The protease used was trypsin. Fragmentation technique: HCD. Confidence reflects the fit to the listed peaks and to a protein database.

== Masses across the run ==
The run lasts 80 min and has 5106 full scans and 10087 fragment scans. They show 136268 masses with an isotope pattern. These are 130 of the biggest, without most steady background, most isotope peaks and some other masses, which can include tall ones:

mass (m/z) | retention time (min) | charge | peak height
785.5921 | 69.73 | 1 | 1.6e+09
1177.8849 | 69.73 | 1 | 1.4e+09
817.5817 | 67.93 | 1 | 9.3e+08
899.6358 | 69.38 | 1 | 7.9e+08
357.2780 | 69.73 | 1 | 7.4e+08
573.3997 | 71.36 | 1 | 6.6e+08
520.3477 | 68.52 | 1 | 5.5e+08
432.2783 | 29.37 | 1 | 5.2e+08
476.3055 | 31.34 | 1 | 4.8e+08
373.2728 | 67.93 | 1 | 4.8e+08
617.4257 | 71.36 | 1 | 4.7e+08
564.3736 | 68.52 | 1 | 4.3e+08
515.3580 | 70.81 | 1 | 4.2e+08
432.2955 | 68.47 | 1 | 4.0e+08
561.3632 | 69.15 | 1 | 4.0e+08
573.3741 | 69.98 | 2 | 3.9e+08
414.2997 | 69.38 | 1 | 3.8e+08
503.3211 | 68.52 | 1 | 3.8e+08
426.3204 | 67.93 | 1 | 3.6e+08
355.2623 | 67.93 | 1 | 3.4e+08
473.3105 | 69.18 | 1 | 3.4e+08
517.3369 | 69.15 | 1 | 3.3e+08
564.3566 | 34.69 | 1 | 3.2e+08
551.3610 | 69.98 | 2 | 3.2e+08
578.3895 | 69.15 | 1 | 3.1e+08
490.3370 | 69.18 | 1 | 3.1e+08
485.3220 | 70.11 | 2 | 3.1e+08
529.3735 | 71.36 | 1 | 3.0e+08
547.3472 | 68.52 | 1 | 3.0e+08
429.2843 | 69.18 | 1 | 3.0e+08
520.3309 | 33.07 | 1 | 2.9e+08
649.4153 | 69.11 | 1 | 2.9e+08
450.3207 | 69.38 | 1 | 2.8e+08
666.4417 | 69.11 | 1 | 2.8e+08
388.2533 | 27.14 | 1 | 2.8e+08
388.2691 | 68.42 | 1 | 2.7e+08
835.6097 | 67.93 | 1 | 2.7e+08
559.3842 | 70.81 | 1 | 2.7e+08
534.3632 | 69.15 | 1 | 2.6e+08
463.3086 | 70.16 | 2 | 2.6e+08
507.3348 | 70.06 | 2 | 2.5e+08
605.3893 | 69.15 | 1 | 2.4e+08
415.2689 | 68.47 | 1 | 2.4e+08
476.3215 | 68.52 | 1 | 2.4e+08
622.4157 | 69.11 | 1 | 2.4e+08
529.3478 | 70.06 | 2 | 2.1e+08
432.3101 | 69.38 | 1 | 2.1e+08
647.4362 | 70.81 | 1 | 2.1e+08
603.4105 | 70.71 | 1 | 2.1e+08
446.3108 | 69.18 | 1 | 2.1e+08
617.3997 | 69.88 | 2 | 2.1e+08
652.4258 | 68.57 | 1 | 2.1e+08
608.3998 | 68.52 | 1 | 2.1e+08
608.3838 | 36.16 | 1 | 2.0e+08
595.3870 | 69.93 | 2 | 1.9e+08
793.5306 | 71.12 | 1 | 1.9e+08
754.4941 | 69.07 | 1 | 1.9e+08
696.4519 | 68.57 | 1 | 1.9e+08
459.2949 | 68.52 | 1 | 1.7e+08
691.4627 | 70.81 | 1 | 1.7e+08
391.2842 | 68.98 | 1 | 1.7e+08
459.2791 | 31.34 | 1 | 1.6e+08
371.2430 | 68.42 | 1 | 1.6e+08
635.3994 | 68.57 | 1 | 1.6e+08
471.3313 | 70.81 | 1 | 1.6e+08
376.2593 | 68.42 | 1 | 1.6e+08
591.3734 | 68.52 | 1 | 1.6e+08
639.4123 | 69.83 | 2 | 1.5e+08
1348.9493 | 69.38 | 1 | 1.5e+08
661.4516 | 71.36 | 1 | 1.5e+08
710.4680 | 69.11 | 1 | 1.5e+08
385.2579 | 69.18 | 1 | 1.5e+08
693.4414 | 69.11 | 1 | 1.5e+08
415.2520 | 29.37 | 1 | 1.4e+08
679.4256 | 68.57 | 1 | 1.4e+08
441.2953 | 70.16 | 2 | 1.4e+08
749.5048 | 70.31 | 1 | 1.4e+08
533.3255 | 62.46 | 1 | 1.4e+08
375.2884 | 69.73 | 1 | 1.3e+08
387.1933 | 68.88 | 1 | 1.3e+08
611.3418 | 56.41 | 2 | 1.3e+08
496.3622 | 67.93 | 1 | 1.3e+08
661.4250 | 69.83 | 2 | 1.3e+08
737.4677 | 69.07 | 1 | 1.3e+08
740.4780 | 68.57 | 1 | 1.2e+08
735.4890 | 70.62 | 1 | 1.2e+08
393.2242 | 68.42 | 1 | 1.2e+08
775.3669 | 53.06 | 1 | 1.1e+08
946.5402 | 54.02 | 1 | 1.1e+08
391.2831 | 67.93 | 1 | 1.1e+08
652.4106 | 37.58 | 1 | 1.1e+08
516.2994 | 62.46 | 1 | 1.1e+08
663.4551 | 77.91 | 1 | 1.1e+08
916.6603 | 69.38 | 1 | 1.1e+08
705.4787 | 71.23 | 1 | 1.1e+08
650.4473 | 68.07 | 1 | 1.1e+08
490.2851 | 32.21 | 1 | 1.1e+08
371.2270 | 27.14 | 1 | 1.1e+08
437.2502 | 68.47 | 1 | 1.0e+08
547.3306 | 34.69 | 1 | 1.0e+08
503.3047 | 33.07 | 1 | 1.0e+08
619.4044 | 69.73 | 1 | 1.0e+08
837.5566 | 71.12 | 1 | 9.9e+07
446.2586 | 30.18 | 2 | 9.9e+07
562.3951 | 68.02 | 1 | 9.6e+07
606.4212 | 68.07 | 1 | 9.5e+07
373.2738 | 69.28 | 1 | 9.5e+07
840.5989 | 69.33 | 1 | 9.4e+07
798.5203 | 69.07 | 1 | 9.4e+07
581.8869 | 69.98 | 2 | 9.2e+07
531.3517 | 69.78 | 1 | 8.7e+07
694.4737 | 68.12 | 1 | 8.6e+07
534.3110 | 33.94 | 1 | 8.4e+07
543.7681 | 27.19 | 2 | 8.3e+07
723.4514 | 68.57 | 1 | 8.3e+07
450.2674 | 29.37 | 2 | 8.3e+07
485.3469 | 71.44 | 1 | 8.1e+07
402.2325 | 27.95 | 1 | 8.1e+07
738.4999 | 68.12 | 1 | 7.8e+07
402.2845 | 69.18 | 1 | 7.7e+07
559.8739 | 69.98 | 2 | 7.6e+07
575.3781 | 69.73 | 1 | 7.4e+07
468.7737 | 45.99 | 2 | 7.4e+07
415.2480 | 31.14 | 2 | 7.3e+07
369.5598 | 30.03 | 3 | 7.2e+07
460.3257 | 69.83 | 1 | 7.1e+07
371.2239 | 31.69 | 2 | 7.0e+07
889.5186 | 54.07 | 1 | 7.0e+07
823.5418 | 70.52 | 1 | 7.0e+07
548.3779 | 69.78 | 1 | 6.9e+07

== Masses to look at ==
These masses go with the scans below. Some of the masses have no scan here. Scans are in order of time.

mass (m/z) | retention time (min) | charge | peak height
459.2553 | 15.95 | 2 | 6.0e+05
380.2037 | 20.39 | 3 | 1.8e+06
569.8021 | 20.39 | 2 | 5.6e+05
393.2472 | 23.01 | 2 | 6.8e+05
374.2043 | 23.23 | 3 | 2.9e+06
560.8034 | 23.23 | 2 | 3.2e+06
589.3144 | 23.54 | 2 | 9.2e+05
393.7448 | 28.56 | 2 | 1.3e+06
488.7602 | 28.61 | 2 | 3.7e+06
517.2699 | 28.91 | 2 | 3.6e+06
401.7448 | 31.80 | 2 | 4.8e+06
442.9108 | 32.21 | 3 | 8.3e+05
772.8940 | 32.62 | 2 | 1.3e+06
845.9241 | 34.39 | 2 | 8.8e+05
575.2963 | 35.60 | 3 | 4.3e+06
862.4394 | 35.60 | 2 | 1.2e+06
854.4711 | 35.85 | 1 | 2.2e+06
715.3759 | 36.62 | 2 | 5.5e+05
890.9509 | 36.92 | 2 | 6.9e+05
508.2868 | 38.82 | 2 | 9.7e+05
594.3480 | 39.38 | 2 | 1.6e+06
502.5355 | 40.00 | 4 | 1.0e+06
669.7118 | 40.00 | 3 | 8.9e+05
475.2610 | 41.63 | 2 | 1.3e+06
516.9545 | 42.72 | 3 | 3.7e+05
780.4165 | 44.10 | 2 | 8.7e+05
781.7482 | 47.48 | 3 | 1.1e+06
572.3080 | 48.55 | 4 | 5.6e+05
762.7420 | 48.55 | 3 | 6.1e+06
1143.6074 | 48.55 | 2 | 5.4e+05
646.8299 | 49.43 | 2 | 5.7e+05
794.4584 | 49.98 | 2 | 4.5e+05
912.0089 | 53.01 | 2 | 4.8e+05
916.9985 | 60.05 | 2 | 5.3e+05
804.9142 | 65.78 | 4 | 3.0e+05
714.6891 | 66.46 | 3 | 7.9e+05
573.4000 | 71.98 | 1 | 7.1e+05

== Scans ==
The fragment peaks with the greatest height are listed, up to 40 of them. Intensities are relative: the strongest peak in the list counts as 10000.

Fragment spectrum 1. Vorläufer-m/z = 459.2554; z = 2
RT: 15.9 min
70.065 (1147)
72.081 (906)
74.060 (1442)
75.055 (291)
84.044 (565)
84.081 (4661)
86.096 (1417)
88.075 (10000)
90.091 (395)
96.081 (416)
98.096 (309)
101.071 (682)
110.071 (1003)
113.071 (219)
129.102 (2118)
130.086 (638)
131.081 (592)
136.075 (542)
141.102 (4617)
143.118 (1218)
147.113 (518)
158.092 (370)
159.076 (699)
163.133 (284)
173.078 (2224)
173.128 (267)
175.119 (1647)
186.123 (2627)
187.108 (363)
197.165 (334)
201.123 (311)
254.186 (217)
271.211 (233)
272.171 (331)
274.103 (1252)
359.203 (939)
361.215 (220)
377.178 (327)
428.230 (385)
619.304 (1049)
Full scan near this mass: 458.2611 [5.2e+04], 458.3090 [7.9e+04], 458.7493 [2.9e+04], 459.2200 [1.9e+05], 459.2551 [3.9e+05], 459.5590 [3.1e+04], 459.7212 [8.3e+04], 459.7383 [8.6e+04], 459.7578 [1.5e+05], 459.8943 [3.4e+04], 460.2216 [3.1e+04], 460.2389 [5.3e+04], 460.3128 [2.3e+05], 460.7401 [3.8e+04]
Assignment: (cam)-KILESDR
Confidence in the match: moderate
Next best: K(cam)ILESDR (very weak)
Identified fragments under the best match: 175.119 (y1), 377.178 (y3), 619.304 (y5), 186.123 (b1), 158.092 (y1-NH3), 271.211 (a2), 84.044 (immonium E-H2O), 84.081 (immonium K-NH3), 86.096 (immonium L/I)

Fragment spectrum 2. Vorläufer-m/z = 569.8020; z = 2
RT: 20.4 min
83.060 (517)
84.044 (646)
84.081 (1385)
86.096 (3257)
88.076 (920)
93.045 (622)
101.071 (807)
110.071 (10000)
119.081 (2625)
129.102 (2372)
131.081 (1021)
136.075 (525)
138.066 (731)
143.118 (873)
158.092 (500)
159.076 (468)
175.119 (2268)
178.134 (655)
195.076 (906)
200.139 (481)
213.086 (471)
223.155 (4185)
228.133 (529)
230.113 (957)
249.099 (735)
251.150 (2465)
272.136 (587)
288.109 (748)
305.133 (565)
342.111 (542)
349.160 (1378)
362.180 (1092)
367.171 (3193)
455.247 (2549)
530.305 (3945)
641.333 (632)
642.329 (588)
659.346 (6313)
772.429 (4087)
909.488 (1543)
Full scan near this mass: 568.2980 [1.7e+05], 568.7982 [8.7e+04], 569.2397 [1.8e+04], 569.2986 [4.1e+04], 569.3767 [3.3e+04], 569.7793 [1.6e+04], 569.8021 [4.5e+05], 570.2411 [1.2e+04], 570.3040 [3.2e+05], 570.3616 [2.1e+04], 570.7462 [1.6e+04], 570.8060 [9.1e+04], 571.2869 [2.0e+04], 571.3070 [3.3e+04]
Assignment: TQHIEGAINR
Confidence in the match: very strong
Next best: n/a
Identified fragments: 175.119 (y1), 530.305 (y5), 659.346 (y6), 772.429 (y7), 909.488 (y8), 455.247 (y8^2), 230.113 (b2), 367.171 (b3), 158.092 (y1-NH3), 272.136 (y2-NH3), 641.333 (y6-H2O), 213.086 (b2-NH3), 349.160 (b3-H2O), 200.139 (internal IN-CO), 223.155 (internal HI-CO), 228.133 (internal IN), 251.150 (internal HI), 84.044 (immonium E-H2O), 86.096 (immonium L/I), 101.071 (immonium Q), 110.071 (immonium H)

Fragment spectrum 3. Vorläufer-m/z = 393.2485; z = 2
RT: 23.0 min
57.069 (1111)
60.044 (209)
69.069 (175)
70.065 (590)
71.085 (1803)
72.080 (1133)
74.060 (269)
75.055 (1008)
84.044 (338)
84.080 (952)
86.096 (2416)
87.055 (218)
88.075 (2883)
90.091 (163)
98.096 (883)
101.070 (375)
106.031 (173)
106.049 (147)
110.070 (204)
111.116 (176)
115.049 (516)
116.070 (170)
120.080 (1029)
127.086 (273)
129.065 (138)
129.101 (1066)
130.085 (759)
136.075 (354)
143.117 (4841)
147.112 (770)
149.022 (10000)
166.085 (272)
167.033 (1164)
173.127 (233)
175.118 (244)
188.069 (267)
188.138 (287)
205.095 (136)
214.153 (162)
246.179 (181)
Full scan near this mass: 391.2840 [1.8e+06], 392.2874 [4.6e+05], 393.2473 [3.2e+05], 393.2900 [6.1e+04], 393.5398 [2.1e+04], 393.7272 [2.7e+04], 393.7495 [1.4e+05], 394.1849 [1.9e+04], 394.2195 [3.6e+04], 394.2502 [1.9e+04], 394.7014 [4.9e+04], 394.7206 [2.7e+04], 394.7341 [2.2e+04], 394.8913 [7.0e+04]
Assignment: QVAQLVK
Confidence in the match: weak
Next best: QVAQIVK (weak)
Identified fragments under the best match: 147.112 (y1), 246.179 (y2), 129.101 (y1-H2O), 130.085 (y1-NH3), 101.070 (a1), 72.080 (immonium V), 84.044 (immonium Q-NH3), 84.080 (immonium K-NH3), 86.096 (immonium L/I)

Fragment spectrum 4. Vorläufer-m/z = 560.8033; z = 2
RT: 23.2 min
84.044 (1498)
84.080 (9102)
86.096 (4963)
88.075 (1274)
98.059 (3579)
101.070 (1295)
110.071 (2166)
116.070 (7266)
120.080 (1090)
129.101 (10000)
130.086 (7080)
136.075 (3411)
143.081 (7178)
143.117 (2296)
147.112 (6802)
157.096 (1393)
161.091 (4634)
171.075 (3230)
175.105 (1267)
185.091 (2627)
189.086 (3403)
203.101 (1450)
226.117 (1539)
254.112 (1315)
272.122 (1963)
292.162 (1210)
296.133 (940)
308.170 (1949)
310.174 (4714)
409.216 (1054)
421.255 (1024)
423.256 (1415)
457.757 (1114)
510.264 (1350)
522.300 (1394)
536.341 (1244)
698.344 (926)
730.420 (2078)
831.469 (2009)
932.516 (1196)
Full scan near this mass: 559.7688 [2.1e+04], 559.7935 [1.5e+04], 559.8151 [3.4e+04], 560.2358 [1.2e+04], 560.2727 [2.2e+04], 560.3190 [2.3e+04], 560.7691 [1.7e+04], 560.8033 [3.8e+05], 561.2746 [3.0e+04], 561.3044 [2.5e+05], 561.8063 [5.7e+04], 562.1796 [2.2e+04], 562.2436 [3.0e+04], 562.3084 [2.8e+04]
Assignment: STTTGHLIYK
Confidence in the match: very strong
Next best: n/a
Identified fragments: 147.112 (y1), 310.174 (y2), 423.256 (y3), 536.341 (y4), 730.420 (y6), 831.469 (y7), 932.516 (y8), 189.086 (b2), 698.344 (b7), 129.101 (y1-H2O), 130.086 (y1-NH3), 292.162 (y2-H2O), 457.757 (y8-H2O^2), 171.075 (b2-H2O), 272.122 (b3-H2O), 161.091 (a2), 175.105 (internal TT-CO), 185.091 (internal TT-H2O), 203.101 (internal TT), 296.133 (internal TGH), 308.170 (internal GHL), 409.216 (internal TGHL), 421.255 (internal GHLI), 84.080 (immonium K-NH3), 86.096 (immonium L/I), 110.071 (immonium H), 136.075 (immonium Y)

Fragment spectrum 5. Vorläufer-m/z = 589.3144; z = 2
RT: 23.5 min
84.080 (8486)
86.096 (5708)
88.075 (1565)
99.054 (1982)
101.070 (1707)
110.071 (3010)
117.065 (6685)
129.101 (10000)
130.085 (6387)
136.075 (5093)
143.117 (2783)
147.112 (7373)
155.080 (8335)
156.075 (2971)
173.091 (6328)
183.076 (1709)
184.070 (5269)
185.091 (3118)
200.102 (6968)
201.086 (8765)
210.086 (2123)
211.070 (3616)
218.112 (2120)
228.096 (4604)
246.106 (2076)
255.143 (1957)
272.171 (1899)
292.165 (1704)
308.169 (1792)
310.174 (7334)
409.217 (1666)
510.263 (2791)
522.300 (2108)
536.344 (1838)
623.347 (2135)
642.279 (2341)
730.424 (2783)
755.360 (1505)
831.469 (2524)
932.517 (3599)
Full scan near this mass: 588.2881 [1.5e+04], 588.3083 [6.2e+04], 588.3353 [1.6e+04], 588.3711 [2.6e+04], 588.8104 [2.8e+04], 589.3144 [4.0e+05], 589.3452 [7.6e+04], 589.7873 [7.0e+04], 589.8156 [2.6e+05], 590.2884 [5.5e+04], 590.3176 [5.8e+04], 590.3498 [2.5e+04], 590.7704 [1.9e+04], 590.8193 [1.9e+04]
Against scan 4, the neutral mass is about 57.02 Da heavier. Recurring here: that scan's y1, y2, y4, y6, y7 and y8. Shifted by that mass: that scan's b2 to 246.106, b7 to 755.360.
Assignment: (cam)-STTTGHLIYK
Confidence in the match: moderate
Next best: n/a
Identified fragments: 147.112 (y1), 310.174 (y2), 536.344 (y4), 730.424 (y6), 831.469 (y7), 932.517 (y8), 246.106 (b2), 642.279 (b6), 755.360 (b7), 129.101 (y1-H2O), 130.085 (y1-NH3), 292.165 (y2-H2O), 228.096 (b2-H2O), 117.065 (a1), 218.112 (a2), 308.169 (internal GHL), 409.217 (internal TGHL), 84.080 (immonium K-NH3), 86.096 (immonium L/I), 110.071 (immonium H), 136.075 (immonium Y)

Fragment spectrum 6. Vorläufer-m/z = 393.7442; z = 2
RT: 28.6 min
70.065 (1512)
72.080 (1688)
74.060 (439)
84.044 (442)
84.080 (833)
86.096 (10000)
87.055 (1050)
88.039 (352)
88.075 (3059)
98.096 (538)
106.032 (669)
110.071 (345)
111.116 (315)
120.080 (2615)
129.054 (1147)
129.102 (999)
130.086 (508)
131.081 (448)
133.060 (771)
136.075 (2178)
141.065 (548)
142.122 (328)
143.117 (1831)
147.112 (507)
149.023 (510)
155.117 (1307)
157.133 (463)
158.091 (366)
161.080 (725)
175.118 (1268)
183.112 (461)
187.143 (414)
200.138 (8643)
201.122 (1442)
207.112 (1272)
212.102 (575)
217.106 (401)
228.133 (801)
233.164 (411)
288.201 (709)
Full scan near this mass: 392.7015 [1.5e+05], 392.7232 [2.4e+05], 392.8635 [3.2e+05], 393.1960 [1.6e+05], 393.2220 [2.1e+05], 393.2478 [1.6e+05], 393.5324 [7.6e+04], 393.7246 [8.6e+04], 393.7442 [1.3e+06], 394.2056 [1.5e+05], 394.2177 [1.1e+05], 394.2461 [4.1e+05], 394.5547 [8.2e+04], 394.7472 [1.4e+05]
Assignment: none found

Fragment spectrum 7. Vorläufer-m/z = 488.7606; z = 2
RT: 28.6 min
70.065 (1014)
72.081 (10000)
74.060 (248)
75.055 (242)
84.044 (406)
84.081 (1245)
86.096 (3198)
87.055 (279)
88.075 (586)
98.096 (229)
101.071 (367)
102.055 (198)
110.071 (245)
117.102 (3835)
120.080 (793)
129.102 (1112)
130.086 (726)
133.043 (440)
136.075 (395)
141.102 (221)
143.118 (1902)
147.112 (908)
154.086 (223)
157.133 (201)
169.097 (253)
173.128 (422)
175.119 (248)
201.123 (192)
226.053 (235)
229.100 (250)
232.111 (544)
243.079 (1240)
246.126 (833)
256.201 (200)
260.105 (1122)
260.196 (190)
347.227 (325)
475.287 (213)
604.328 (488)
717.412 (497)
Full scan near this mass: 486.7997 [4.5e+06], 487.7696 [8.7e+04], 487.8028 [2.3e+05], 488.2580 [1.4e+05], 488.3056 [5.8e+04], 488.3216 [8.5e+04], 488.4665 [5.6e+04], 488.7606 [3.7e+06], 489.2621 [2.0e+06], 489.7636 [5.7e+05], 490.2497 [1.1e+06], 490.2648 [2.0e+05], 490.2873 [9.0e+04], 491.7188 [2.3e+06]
Assignment: VC(cam)LEQSLK
Confidence in the match: very strong
Next best: n/a
Identified fragments: 147.112 (y1), 260.196 (y2), 347.227 (y3), 475.287 (y4), 604.328 (y5), 717.412 (y6), 260.105 (b2), 129.102 (y1-H2O), 130.086 (y1-NH3), 232.111 (a2), 173.128 (internal SL-CO), 201.123 (internal SL), 72.081 (immonium V), 84.044 (immonium E-H2O), 84.081 (immonium K-NH3), 86.096 (immonium L/I), 101.071 (immonium Q), 102.055 (immonium E), 133.043 (immonium C(cam))

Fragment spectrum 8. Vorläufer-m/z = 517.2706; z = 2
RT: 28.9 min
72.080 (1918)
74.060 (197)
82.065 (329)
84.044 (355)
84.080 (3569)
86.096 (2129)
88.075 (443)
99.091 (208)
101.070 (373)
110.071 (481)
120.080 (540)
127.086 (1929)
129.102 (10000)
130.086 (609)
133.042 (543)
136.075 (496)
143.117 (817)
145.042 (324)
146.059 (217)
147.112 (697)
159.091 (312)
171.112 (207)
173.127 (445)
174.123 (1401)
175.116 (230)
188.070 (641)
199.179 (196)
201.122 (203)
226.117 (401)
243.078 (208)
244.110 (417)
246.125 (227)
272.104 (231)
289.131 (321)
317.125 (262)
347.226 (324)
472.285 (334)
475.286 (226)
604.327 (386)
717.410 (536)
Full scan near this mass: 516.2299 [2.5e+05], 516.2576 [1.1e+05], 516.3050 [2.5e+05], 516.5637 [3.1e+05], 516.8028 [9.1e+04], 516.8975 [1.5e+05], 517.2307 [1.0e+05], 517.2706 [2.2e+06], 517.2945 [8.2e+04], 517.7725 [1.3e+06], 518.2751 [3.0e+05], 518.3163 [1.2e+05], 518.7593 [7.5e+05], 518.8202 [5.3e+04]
Compared with scan 7, this peptide measures about 57.02 Da heavier. Recurring here: scan 7's y1, y3, y4, y5 and y6. Moved by the same mass: that scan's b2 to 317.125.
Assignment: (cam)-VC(cam)LEQSLK
Confidence in the match: moderate
Next best: n/a
Identified fragments: 147.112 (y1), 347.226 (y3), 475.286 (y4), 604.327 (y5), 717.410 (y6), 317.125 (b2), 130.086 (y1-NH3), 129.102 (a1), 289.131 (a2), 173.127 (internal SL-CO), 201.122 (internal SL), 72.080 (immonium V), 84.044 (immonium E-H2O), 84.080 (immonium K-NH3), 86.096 (immonium L/I), 101.070 (immonium Q), 133.042 (immonium C(cam))

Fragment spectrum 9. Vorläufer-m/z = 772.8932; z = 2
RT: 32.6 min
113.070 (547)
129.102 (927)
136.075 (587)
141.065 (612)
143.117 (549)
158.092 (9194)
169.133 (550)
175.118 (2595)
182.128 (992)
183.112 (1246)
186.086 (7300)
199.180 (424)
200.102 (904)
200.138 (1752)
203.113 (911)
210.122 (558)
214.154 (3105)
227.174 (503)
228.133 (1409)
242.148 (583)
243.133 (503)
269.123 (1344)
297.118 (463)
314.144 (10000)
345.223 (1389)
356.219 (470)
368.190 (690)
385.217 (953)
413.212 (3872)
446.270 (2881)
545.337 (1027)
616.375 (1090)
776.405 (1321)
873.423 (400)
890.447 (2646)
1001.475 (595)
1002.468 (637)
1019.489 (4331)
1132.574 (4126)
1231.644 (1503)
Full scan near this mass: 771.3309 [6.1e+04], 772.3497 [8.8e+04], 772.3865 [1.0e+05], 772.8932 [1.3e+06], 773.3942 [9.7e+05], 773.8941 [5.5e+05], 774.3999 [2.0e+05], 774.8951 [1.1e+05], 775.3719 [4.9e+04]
Assignment: (cam)-GAQVIENC(cam)AVTGIR
Confidence in the match: moderate
Next best: n/a
Identified fragments: 175.118 (y1), 345.223 (y3), 446.270 (y4), 545.337 (y5), 616.375 (y6), 776.405 (y7), 890.447 (y8), 1019.489 (y9), 1132.574 (y10), 1231.644 (y11), 186.086 (b2), 314.144 (b3), 413.212 (b4), 873.423 (y8-NH3), 1001.475 (y9-H2O), 1002.468 (y9-NH3), 297.118 (b3-NH3), 158.092 (a2), 385.217 (a4), 200.102 (internal AQ), 200.138 (internal QV-CO), 228.133 (internal QV), 243.133 (internal IE)

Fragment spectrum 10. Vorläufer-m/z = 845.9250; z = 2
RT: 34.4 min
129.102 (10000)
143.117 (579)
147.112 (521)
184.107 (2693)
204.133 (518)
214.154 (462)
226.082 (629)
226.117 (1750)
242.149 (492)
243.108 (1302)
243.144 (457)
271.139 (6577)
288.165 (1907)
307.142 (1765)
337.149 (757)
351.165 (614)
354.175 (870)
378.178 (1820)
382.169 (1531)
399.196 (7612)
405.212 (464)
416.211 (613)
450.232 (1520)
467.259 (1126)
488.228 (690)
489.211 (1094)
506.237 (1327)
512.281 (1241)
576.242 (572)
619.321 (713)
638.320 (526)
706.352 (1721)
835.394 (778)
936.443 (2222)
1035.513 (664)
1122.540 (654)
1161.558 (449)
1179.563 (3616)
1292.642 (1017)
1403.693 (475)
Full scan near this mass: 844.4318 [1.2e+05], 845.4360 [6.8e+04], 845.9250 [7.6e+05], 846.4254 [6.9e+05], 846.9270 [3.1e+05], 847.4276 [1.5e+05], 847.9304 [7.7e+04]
Assignment: (cam)-VNQIGSVTESLQAC(cam)K
Confidence in the match: moderate
Next best: (cam)-VNQIGSVTESIQAC(cam)K (very weak)
Identified fragments under the best match: 147.112 (y1), 307.142 (y2), 378.178 (y3), 506.237 (y4), 619.321 (y5), 706.352 (y6), 835.394 (y7), 936.443 (y8), 1035.513 (y9), 1122.540 (y10), 1179.563 (y11), 1292.642 (y12), 271.139 (b2), 399.196 (b3), 512.281 (b4), 488.228 (y4-H2O), 489.211 (y4-NH3), 1161.558 (y11-H2O), 382.169 (b3-NH3), 638.320 (b6-H2O), 129.102 (a1), 243.144 (a2), 214.154 (internal QI-CO), 242.149 (internal QI), 243.108 (internal NQ)

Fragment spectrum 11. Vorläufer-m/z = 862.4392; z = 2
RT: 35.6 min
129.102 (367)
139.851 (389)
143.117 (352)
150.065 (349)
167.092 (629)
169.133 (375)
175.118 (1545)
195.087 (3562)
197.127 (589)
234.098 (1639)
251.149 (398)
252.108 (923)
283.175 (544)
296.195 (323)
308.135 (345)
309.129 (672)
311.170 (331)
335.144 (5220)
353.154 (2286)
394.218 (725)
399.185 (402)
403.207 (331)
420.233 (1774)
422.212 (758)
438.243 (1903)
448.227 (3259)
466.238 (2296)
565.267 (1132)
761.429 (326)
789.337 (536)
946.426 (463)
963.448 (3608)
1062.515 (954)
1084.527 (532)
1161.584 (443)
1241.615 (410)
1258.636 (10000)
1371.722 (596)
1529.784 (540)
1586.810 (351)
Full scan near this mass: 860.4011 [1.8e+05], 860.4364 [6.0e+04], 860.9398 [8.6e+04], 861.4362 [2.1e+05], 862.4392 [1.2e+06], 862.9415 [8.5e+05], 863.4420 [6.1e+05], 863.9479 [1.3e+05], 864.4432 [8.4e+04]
Assignment: HGGTIPVVPTAEFQDR
Confidence in the match: very strong
Next best: n/a
Identified fragments: 175.118 (y1), 565.267 (y4), 963.448 (y8), 1062.515 (y9), 1161.584 (y10), 1258.636 (y11), 1371.722 (y12), 1529.784 (y14), 1586.810 (y15), 195.087 (b2), 252.108 (b3), 353.154 (b4), 466.238 (b5), 761.429 (b8), 946.426 (y8-NH3), 1241.615 (y11-NH3), 234.098 (b3-H2O), 335.144 (b4-H2O), 448.227 (b5-H2O), 167.092 (a2), 438.243 (a5), 169.133 (internal PV-CO), 197.127 (internal PV), 296.195 (internal PVV), 399.185 (internal PTAE)

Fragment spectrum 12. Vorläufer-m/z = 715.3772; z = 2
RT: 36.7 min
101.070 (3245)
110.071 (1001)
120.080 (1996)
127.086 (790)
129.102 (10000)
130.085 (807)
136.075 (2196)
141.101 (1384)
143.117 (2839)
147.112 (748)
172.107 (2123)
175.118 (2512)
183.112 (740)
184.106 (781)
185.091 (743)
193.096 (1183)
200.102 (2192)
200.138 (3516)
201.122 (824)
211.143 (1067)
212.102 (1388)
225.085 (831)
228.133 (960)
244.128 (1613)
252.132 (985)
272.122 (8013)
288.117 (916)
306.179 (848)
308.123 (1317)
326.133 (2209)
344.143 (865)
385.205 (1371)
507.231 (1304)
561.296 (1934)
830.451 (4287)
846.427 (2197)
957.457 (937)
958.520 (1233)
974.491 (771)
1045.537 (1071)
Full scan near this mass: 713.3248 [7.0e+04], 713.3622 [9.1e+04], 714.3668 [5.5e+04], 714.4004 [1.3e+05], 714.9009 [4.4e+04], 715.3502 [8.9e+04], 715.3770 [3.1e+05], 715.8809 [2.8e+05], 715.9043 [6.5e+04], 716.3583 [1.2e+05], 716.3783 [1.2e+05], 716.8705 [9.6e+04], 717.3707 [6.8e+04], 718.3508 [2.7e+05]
Assignment: (cam)-VDLSQPLIATC(cam)R
Confidence in the match: moderate
Next best: VD(cam)LSQPLIATC(cam)R (very weak)
Identified fragments under the best match: 175.118 (y1), 507.231 (y4), 830.451 (y7), 1045.537 (y9), 272.122 (b2), 385.205 (b3), 129.102 (a1), 244.128 (a2), 183.112 (internal LS-H2O), 201.122 (internal LS), 211.143 (internal PL), 101.070 (immonium Q)

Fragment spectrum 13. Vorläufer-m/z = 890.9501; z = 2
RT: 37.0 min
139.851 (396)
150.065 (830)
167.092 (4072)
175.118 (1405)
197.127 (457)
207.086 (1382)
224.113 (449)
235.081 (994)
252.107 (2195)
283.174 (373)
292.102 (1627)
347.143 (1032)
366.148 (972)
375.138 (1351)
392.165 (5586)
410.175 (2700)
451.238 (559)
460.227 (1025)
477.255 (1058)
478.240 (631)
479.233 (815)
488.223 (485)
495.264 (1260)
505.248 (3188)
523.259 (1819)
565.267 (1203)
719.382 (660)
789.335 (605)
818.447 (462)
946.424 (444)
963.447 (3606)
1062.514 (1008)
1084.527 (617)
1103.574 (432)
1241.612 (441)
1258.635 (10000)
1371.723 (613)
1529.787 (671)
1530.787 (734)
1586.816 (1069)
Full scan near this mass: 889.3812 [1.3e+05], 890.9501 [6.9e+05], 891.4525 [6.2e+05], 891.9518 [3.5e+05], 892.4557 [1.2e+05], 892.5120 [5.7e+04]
Relative to scan 11, this peptide measures about 57.02 Da heavier. The peaks in common include scan 11's y1, y4, y8, y9, y11, y12, y14 and y15. Shifted by that mass: scan 11's b2 to 252.107, b4 to 410.175, b5 to 523.259, b8 to 818.447.
Assignment: (cam)-HGGTIPVVPTAEFQDR
Confidence in the match: weak
Next best: H(cam)GGTIPVVPTAEFQDR (very weak)
Identified fragments under the best match: 175.118 (y1), 565.267 (y4), 963.447 (y8), 1062.514 (y9), 1258.635 (y11), 1371.723 (y12), 1529.787 (y14), 1586.816 (y15), 252.107 (b2), 410.175 (b4), 523.259 (b5), 719.382 (b7), 818.447 (b8), 946.424 (y8-NH3), 1241.612 (y11-NH3), 392.165 (b4-H2O), 505.248 (b5-H2O), 167.092 (a1), 224.113 (a2), 495.264 (a5), 197.127 (internal PV), 1530.787 (y14 isotope)

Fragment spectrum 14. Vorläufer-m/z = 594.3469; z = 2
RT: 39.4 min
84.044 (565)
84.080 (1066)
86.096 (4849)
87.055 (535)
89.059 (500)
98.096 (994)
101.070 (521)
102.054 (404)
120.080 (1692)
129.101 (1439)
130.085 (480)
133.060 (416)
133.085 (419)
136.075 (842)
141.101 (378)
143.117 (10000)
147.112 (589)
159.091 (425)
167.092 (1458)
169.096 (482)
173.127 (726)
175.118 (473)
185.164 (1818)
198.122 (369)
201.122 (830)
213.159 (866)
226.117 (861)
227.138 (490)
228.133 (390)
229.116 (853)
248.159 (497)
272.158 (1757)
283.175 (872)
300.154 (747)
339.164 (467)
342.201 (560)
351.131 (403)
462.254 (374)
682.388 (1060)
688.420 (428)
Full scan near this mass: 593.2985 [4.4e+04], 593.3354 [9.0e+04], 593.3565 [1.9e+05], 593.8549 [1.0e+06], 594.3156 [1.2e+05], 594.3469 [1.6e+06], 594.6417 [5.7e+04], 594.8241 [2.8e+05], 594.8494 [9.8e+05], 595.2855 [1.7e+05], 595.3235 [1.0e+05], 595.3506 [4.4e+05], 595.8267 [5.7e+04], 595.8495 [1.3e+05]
Assignment: (cam)-LETVILDVTK
Confidence in the match: moderate
Next best: n/a
Identified fragments: 147.112 (y1), 248.159 (y2), 462.254 (y4), 688.420 (y6), 300.154 (b2), 129.101 (y1-H2O), 130.085 (y1-NH3), 143.117 (a1), 272.158 (a2), 173.127 (internal TV-CO), 185.164 (internal VI-CO), 201.122 (internal TV), 213.159 (internal VI), 229.116 (internal LD), 342.201 (internal ILD), 84.044 (immonium E-H2O), 84.080 (immonium K-NH3), 86.096 (immonium L/I), 102.054 (immonium E)

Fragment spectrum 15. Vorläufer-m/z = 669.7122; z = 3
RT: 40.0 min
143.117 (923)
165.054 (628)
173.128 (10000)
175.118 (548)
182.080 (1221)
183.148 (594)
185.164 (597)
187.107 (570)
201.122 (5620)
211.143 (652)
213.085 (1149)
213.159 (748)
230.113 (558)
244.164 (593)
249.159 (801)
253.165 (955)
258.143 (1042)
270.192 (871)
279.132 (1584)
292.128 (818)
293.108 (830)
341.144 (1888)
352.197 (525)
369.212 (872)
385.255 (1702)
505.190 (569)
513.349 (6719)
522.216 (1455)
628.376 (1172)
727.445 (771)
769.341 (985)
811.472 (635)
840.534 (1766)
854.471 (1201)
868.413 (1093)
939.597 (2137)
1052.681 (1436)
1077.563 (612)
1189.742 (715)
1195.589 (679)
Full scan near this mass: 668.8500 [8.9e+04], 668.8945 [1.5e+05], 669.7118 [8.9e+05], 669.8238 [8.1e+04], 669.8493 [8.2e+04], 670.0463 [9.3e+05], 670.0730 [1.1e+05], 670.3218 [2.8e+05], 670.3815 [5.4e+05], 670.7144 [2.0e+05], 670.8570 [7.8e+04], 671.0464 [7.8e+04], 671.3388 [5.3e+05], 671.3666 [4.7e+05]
Assignment: SLVSGGTDTHLVLVDLRPK
Confidence in the match: very strong
Next best: n/a
Identified fragments: 244.164 (y2), 513.349 (y4), 628.376 (y5), 727.445 (y6), 840.534 (y7), 939.597 (y8), 1052.681 (y9), 1189.742 (y10), 854.471 (y16^2), 201.122 (b2), 369.212 (b4-H2O), 173.128 (a2), 185.164 (internal LV-CO), 187.107 (internal VS), 213.159 (internal LV), 270.192 (internal LR), 352.197 (internal THL)

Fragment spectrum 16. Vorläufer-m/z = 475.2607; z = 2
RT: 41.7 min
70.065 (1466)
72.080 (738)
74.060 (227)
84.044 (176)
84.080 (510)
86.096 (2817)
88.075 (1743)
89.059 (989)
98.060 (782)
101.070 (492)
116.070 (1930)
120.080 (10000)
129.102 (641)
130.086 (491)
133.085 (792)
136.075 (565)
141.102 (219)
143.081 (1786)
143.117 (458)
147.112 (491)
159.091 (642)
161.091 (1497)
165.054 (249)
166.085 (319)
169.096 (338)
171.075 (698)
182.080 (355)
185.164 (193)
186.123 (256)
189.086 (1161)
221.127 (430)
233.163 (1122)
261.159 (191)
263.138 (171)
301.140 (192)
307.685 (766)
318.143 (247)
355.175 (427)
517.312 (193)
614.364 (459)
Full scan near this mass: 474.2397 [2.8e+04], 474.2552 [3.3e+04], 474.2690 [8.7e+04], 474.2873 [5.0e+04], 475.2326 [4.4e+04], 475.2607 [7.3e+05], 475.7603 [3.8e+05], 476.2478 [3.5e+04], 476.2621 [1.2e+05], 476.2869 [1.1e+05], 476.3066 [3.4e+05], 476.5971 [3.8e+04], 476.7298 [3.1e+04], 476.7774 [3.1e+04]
Assignment: STFPAWLK
Confidence in the match: strong
Next best: n/a
Identified fragments: 147.112 (y1), 517.312 (y4), 614.364 (y5), 307.685 (y5^2), 189.086 (b2), 129.102 (y1-H2O), 130.086 (y1-NH3), 171.075 (b2-H2O), 318.143 (b3-H2O), 161.091 (a2), 141.102 (internal PA-CO), 169.096 (internal PA), 355.175 (internal PAW), 70.065 (immonium P), 74.060 (immonium T), 84.080 (immonium K-NH3), 86.096 (immonium L/I), 120.080 (immonium F), 159.091 (immonium W)

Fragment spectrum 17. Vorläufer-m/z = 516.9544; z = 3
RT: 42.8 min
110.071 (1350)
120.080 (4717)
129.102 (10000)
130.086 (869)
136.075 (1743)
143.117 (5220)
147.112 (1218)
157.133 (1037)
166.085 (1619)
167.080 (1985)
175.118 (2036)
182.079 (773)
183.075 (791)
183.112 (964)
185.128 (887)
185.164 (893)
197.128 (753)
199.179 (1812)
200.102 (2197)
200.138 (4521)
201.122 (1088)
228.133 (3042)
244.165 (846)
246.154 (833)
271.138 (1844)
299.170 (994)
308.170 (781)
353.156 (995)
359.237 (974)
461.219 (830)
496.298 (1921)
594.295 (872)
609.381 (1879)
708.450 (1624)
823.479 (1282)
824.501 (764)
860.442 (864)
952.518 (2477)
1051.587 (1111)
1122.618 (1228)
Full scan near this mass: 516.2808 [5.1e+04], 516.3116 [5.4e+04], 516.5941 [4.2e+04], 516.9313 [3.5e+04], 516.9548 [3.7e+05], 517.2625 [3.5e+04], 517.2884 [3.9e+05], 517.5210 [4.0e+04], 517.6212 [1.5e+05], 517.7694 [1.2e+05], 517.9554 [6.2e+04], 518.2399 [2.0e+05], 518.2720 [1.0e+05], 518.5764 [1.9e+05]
Assignment: (cam)-VAAQAVEDVLHIAR
Confidence in the match: moderate
Next best: n/a
Identified fragments: 175.118 (y1), 246.154 (y2), 359.237 (y3), 496.298 (y4), 609.381 (y5), 708.450 (y6), 823.479 (y7), 952.518 (y8), 1051.587 (y9), 1122.618 (y10), 228.133 (b2), 299.170 (b3), 129.102 (a1), 200.138 (a2), 157.133 (internal IA-CO), 185.128 (internal IA), 200.102 (internal AQ), 271.138 (internal AAQ), 110.071 (immonium H)

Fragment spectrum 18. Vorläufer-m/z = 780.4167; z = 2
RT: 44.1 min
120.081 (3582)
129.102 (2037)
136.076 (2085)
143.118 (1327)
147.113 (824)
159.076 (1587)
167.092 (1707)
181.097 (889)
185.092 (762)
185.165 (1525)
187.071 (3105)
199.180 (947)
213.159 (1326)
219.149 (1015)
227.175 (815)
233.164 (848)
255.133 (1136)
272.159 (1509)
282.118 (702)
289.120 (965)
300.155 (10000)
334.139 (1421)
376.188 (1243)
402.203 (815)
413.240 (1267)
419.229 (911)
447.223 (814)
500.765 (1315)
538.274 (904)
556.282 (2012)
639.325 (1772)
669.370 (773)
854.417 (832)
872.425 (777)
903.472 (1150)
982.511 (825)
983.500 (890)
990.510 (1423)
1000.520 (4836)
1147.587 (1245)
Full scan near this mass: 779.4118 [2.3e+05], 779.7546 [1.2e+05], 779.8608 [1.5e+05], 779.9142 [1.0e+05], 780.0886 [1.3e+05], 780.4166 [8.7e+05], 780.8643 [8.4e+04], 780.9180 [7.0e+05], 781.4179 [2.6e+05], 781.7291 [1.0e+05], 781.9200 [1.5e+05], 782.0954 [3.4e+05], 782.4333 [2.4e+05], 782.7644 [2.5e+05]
Assignment: DAILFPSFIH(cam)SQK
Confidence in the match: very weak
Next best: DALLFPSFIH(cam)SQK (very weak)
Identified fragments under the best match: 147.113 (y1), 556.282 (y4), 669.370 (y5), 903.472 (y7), 1000.520 (y8), 500.765 (y8^2), 1147.587 (y9), 187.071 (b2), 300.155 (b3), 413.240 (b4), 129.102 (y1-H2O), 538.274 (y4-H2O), 982.511 (y8-H2O), 983.500 (y8-NH3), 159.076 (a2), 272.159 (a3), 185.092 (internal PS), 199.180 (internal IL-CO), 227.175 (internal IL), 282.118 (internal H(cam)S), 639.325 (internal PSFIH(cam)), 120.081 (immonium F)

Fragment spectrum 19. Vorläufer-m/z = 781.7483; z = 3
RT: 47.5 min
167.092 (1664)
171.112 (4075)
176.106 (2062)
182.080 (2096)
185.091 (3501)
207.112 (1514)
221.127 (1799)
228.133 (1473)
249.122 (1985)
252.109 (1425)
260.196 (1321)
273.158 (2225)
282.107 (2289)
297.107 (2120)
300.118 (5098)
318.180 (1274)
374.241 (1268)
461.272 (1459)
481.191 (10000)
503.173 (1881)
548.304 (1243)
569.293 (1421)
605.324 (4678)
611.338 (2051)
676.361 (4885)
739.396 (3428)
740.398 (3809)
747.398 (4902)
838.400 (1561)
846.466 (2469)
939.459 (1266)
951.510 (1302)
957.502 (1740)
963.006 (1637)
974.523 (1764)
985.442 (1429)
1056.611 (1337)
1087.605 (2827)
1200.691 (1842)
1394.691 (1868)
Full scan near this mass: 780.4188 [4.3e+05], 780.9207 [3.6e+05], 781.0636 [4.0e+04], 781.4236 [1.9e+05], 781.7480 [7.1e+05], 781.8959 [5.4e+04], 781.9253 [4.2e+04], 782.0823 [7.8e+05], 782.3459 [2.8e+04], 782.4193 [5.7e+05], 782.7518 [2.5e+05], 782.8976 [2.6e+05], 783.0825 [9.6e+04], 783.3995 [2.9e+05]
Assignment: VAFTGSTEVGH(cam)LIQVAAGSSNLK
Confidence in the match: weak
Next best: VAFTGSTE(cam)VGHLIQVAAGSSNLK (very weak)
Identified fragments under the best match: 260.196 (y2), 374.241 (y3), 461.272 (y4), 548.304 (y5), 605.324 (y6), 676.361 (y7), 747.398 (y8), 846.466 (y9), 974.523 (y10), 1087.605 (y11), 1200.691 (y12), 963.006 (y19^2), 171.112 (b2), 318.180 (b3), 957.502 (y10-NH3), 221.127 (internal FT-CO), 228.133 (internal QV), 249.122 (internal FT), 252.109 (internal GH(cam))

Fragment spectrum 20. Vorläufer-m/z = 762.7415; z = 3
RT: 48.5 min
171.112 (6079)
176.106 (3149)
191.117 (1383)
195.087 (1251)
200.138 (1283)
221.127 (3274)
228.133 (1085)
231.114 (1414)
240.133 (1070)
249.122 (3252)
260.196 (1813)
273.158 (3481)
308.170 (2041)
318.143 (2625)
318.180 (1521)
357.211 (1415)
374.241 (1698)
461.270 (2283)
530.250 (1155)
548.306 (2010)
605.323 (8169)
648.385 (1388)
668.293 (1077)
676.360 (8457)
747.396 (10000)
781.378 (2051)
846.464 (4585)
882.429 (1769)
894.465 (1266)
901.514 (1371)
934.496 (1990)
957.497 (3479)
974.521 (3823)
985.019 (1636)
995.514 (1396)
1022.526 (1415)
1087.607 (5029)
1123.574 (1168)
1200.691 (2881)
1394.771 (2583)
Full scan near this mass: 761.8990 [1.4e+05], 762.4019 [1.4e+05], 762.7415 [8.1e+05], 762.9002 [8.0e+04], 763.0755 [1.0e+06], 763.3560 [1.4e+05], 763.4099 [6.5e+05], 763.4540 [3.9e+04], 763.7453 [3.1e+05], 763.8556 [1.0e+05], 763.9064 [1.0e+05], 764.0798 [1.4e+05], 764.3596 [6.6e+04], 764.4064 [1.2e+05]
Assignment: VAFTGSTEVGHLIQVAAGSSNLK
Confidence in the match: very strong
Next best: n/a
Identified fragments: 260.196 (y2), 374.241 (y3), 461.270 (y4), 548.306 (y5), 605.323 (y6), 676.360 (y7), 747.396 (y8), 846.464 (y9), 974.521 (y10), 1087.607 (y11), 1200.691 (y12), 1394.771 (y14), 934.496 (y19^2), 985.019 (y20^2), 171.112 (b2), 318.180 (b3), 357.211 (y3-NH3), 957.497 (y10-NH3), 195.087 (internal GH), 200.138 (internal QV-CO), 221.127 (internal FT-CO), 228.133 (internal QV), 231.114 (internal FT-H2O), 249.122 (internal FT), 308.170 (internal GHL)

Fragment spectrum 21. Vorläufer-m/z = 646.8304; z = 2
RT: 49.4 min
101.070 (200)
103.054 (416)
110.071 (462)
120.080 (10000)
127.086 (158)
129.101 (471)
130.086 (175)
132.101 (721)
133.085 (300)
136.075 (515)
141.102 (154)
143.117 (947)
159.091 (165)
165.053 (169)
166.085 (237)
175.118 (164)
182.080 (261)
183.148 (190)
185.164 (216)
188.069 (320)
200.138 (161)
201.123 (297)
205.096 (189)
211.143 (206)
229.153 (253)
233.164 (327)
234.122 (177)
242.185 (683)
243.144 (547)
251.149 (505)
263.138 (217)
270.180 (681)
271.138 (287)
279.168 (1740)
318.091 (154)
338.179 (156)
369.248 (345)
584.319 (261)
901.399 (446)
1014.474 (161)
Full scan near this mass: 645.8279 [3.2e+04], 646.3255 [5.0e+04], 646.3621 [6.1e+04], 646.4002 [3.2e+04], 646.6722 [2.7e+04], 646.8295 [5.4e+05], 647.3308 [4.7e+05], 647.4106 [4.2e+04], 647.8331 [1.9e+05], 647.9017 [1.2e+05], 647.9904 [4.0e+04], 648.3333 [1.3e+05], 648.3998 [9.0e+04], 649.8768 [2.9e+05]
Assignment: LHSFVSDDIFL
Confidence in the match: very strong
Next best: n/a
Identified fragments: 132.101 (y1), 279.168 (y2), 251.149 (b2), 338.179 (b3), 584.319 (b5), 901.399 (b8), 1014.474 (b9), 318.091 (internal SDD), 110.071 (immonium H), 120.080 (immonium F)

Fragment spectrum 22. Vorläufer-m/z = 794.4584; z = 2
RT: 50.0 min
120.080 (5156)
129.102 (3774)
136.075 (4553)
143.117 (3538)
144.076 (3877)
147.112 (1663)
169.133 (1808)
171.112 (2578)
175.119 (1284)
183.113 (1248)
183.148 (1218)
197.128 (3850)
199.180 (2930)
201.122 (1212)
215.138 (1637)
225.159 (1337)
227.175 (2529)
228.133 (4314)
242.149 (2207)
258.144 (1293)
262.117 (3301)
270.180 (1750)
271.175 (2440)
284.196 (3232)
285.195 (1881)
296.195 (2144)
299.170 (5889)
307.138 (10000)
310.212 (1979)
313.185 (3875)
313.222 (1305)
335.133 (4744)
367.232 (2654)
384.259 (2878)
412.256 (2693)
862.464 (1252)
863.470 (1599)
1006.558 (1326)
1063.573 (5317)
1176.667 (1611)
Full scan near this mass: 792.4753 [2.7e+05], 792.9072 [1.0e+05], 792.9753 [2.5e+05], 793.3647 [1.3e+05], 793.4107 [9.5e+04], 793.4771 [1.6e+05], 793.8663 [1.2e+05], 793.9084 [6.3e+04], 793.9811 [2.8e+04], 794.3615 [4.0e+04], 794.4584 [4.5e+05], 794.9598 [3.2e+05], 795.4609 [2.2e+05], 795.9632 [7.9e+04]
Assignment: IGVAAIGGAFTEQILK
Confidence in the match: strong
Next best: n/a
Identified fragments: 147.112 (y1), 1006.558 (y9), 1063.573 (y10), 1176.667 (y11), 171.112 (b2), 270.180 (b3), 412.256 (b5), 129.102 (y1-H2O), 143.117 (a2), 384.259 (a5), 228.133 (internal GVA), 242.149 (internal VAA), 299.170 (internal GVAA), 313.185 (internal AAIG), 120.080 (immonium F)

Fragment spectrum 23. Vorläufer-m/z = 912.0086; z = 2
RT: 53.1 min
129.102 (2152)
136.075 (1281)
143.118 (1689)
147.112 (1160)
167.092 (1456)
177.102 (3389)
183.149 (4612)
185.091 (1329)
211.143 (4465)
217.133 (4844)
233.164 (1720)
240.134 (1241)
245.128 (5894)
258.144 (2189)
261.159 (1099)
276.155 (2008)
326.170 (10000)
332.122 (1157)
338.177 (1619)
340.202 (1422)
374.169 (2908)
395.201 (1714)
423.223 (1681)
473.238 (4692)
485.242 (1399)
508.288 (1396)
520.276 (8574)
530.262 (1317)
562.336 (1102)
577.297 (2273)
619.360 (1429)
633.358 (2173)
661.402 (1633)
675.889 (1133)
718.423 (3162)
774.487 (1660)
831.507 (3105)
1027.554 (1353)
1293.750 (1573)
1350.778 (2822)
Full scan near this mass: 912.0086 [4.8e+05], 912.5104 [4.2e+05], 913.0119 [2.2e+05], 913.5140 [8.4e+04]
Assignment: FPLDPLITH(cam)VLPFEK
Confidence in the match: moderate
Next best: n/a
Identified fragments: 147.112 (y1), 276.155 (y2), 423.223 (y3), 520.276 (y4), 633.358 (y5), 1027.554 (y8), 1350.778 (y11), 675.889 (y11^2), 245.128 (b2), 473.238 (b4), 129.102 (y1-H2O), 258.144 (y2-H2O), 340.202 (b3-H2O), 217.133 (a2), 326.170 (internal PLD), 374.169 (internal PFE), 395.201 (internal TH(cam)V), 508.288 (internal ITH(cam)V), 718.423 (internal PLITH(cam)V)

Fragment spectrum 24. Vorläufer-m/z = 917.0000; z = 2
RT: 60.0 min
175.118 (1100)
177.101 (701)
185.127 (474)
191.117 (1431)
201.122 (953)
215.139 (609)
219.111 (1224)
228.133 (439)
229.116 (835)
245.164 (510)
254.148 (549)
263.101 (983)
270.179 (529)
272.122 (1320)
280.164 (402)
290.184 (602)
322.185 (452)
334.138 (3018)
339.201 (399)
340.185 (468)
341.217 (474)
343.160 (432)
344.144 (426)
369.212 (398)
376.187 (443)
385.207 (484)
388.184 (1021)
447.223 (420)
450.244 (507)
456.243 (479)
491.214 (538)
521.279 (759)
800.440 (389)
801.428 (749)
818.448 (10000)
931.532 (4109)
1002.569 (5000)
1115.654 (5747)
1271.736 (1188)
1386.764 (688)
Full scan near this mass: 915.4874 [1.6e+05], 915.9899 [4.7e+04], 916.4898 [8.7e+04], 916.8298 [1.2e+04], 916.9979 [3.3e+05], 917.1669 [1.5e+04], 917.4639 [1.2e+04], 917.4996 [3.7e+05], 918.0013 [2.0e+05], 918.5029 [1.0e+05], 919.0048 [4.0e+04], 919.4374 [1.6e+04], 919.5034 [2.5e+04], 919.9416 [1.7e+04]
Assignment: AFDLDGVLALPSIAGAFR
Confidence in the match: very strong
Next best: n/a
Identified fragments: 175.118 (y1), 322.185 (y2), 450.244 (y4), 521.279 (y5), 818.448 (y8), 931.532 (y9), 1002.569 (y10), 1115.654 (y11), 1271.736 (y13), 1386.764 (y14), 219.111 (b2), 334.138 (b3), 447.223 (b4), 800.440 (y8-H2O), 801.428 (y8-NH3), 191.117 (a2), 185.127 (internal LA), 201.122 (internal SI), 229.116 (internal DL), 263.101 (internal FD), 270.179 (internal GVL), 272.122 (internal DGV), 341.217 (internal GVLA), 344.144 (internal DLD), 369.212 (internal ALPS), 376.187 (internal FDL), 385.207 (internal LDGV), 491.214 (internal FDLD)

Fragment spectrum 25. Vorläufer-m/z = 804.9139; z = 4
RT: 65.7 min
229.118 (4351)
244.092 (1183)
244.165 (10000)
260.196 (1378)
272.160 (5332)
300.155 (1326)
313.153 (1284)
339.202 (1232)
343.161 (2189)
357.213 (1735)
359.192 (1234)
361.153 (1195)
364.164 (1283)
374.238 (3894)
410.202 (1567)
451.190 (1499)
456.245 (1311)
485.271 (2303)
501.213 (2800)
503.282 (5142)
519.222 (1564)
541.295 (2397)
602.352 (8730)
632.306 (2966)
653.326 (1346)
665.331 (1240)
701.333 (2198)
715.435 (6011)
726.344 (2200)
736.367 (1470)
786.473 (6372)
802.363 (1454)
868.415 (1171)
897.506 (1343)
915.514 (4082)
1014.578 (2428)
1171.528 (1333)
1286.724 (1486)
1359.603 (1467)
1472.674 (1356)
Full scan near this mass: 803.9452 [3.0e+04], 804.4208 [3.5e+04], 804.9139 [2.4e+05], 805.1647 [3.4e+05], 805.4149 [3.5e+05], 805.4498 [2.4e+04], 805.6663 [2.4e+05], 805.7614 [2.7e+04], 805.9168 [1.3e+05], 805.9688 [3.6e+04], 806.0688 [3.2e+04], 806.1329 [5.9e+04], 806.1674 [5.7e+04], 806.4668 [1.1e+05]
Assignment: (cam)-TLSC(cam)LSTSTDAASVVHSTDLVVEAIVENLK
Confidence in the match: weak
Next best: n/a
Identified fragments: 260.196 (y2), 374.238 (y3), 503.282 (y4), 602.352 (y5), 715.435 (y6), 786.473 (y7), 915.514 (y8), 1014.578 (y9), 272.160 (b2), 359.192 (b3), 519.222 (b4), 632.306 (b5), 357.213 (y3-NH3), 485.271 (y4-H2O), 897.506 (y8-H2O), 501.213 (b4-H2O), 701.333 (b6-H2O), 244.165 (a2), 229.118 (internal DL), 244.092 (internal EN), 300.155 (internal VEA), 343.161 (internal VEN), 361.153 (internal LSC(cam)), 456.245 (internal IVEN)

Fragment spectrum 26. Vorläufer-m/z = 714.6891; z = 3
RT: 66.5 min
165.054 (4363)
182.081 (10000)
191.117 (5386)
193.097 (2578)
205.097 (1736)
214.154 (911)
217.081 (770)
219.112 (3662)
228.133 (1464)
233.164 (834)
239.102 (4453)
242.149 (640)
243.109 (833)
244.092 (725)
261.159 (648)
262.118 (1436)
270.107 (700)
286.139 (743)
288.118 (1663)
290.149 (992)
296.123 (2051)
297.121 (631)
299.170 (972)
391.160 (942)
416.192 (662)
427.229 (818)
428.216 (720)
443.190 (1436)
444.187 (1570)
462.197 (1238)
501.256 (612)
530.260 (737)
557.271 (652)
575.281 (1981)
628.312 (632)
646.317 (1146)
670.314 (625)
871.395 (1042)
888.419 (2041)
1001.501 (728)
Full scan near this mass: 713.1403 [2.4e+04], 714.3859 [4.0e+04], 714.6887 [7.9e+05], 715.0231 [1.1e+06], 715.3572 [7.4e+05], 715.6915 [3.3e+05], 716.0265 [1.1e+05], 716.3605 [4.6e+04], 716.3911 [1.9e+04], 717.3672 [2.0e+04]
Assignment: AFAGDIANQLATDAVQIFGGY
Confidence in the match: very strong
Next best: n/a
Identified fragments: 182.081 (y1), 239.102 (y2), 296.123 (y3), 443.190 (y4), 219.112 (b2), 290.149 (b3), 462.197 (b5), 575.281 (b6), 646.317 (b7), 888.419 (b9), 1001.501 (b10), 444.187 (b5-H2O), 557.271 (b6-H2O), 628.312 (b7-H2O), 871.395 (b9-NH3), 191.117 (a2), 205.097 (internal FG), 214.154 (internal QL-CO), 217.081 (internal TD), 228.133 (internal VQ), 233.164 (internal IF-CO), 242.149 (internal QL), 243.109 (internal NQ), 244.092 (internal AGD), 261.159 (internal IF), 262.118 (internal FGG), 270.107 (internal ATD-H2O), 286.139 (internal GDI), 288.118 (internal ATD), 299.170 (internal IAN), 391.160 (internal FAGD), 427.229 (internal IANQ)

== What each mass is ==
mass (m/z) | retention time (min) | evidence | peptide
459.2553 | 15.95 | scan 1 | (cam)-KILESDR (uncertain)
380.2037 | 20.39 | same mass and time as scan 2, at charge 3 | TQHIEGAINR
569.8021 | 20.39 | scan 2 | TQHIEGAINR
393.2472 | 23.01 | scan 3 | QVAQLVK (only a guess)
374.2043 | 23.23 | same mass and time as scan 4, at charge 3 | STTTGHLIYK
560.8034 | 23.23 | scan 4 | STTTGHLIYK
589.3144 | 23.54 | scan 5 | (cam)-STTTGHLIYK (uncertain)
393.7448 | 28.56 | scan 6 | unlabelled
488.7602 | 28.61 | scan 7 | VC(cam)LEQSLK
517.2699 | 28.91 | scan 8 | (cam)-VC(cam)LEQSLK (uncertain)
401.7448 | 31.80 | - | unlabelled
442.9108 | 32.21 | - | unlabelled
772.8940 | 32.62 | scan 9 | (cam)-GAQVIENC(cam)AVTGIR (uncertain)
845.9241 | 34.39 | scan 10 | (cam)-VNQIGSVTESLQAC(cam)K (uncertain)
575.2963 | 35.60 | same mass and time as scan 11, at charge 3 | HGGTIPVVPTAEFQDR
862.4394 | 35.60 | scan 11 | HGGTIPVVPTAEFQDR
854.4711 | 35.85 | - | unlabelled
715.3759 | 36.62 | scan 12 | (cam)-VDLSQPLIATC(cam)R (uncertain)
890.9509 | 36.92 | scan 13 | (cam)-HGGTIPVVPTAEFQDR (uncertain)
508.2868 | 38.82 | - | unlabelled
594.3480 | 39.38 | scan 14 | (cam)-LETVILDVTK (uncertain)
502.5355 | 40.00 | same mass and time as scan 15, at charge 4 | SLVSGGTDTHLVLVDLRPK
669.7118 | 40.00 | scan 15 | SLVSGGTDTHLVLVDLRPK
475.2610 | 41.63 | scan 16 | STFPAWLK
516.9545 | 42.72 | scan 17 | (cam)-VAAQAVEDVLHIAR (uncertain)
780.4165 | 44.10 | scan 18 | DAILFPSFIH(cam)SQK (only a guess)
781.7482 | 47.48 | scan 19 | VAFTGSTEVGH(cam)LIQVAAGSSNLK (uncertain)
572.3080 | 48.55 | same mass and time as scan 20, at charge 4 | VAFTGSTEVGHLIQVAAGSSNLK
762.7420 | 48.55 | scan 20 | VAFTGSTEVGHLIQVAAGSSNLK
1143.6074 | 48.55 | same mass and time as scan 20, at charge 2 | VAFTGSTEVGHLIQVAAGSSNLK
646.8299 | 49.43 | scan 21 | LHSFVSDDIFL
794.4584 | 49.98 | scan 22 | IGVAAIGGAFTEQILK
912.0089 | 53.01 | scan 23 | FPLDPLITH(cam)VLPFEK (uncertain)
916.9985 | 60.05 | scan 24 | AFDLDGVLALPSIAGAFR
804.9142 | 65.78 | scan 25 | (cam)-TLSC(cam)LSTSTDAASVVHSTDLVVEAIVENLK (only a guess)
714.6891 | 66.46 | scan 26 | AFAGDIANQLATDAVQIFGGY
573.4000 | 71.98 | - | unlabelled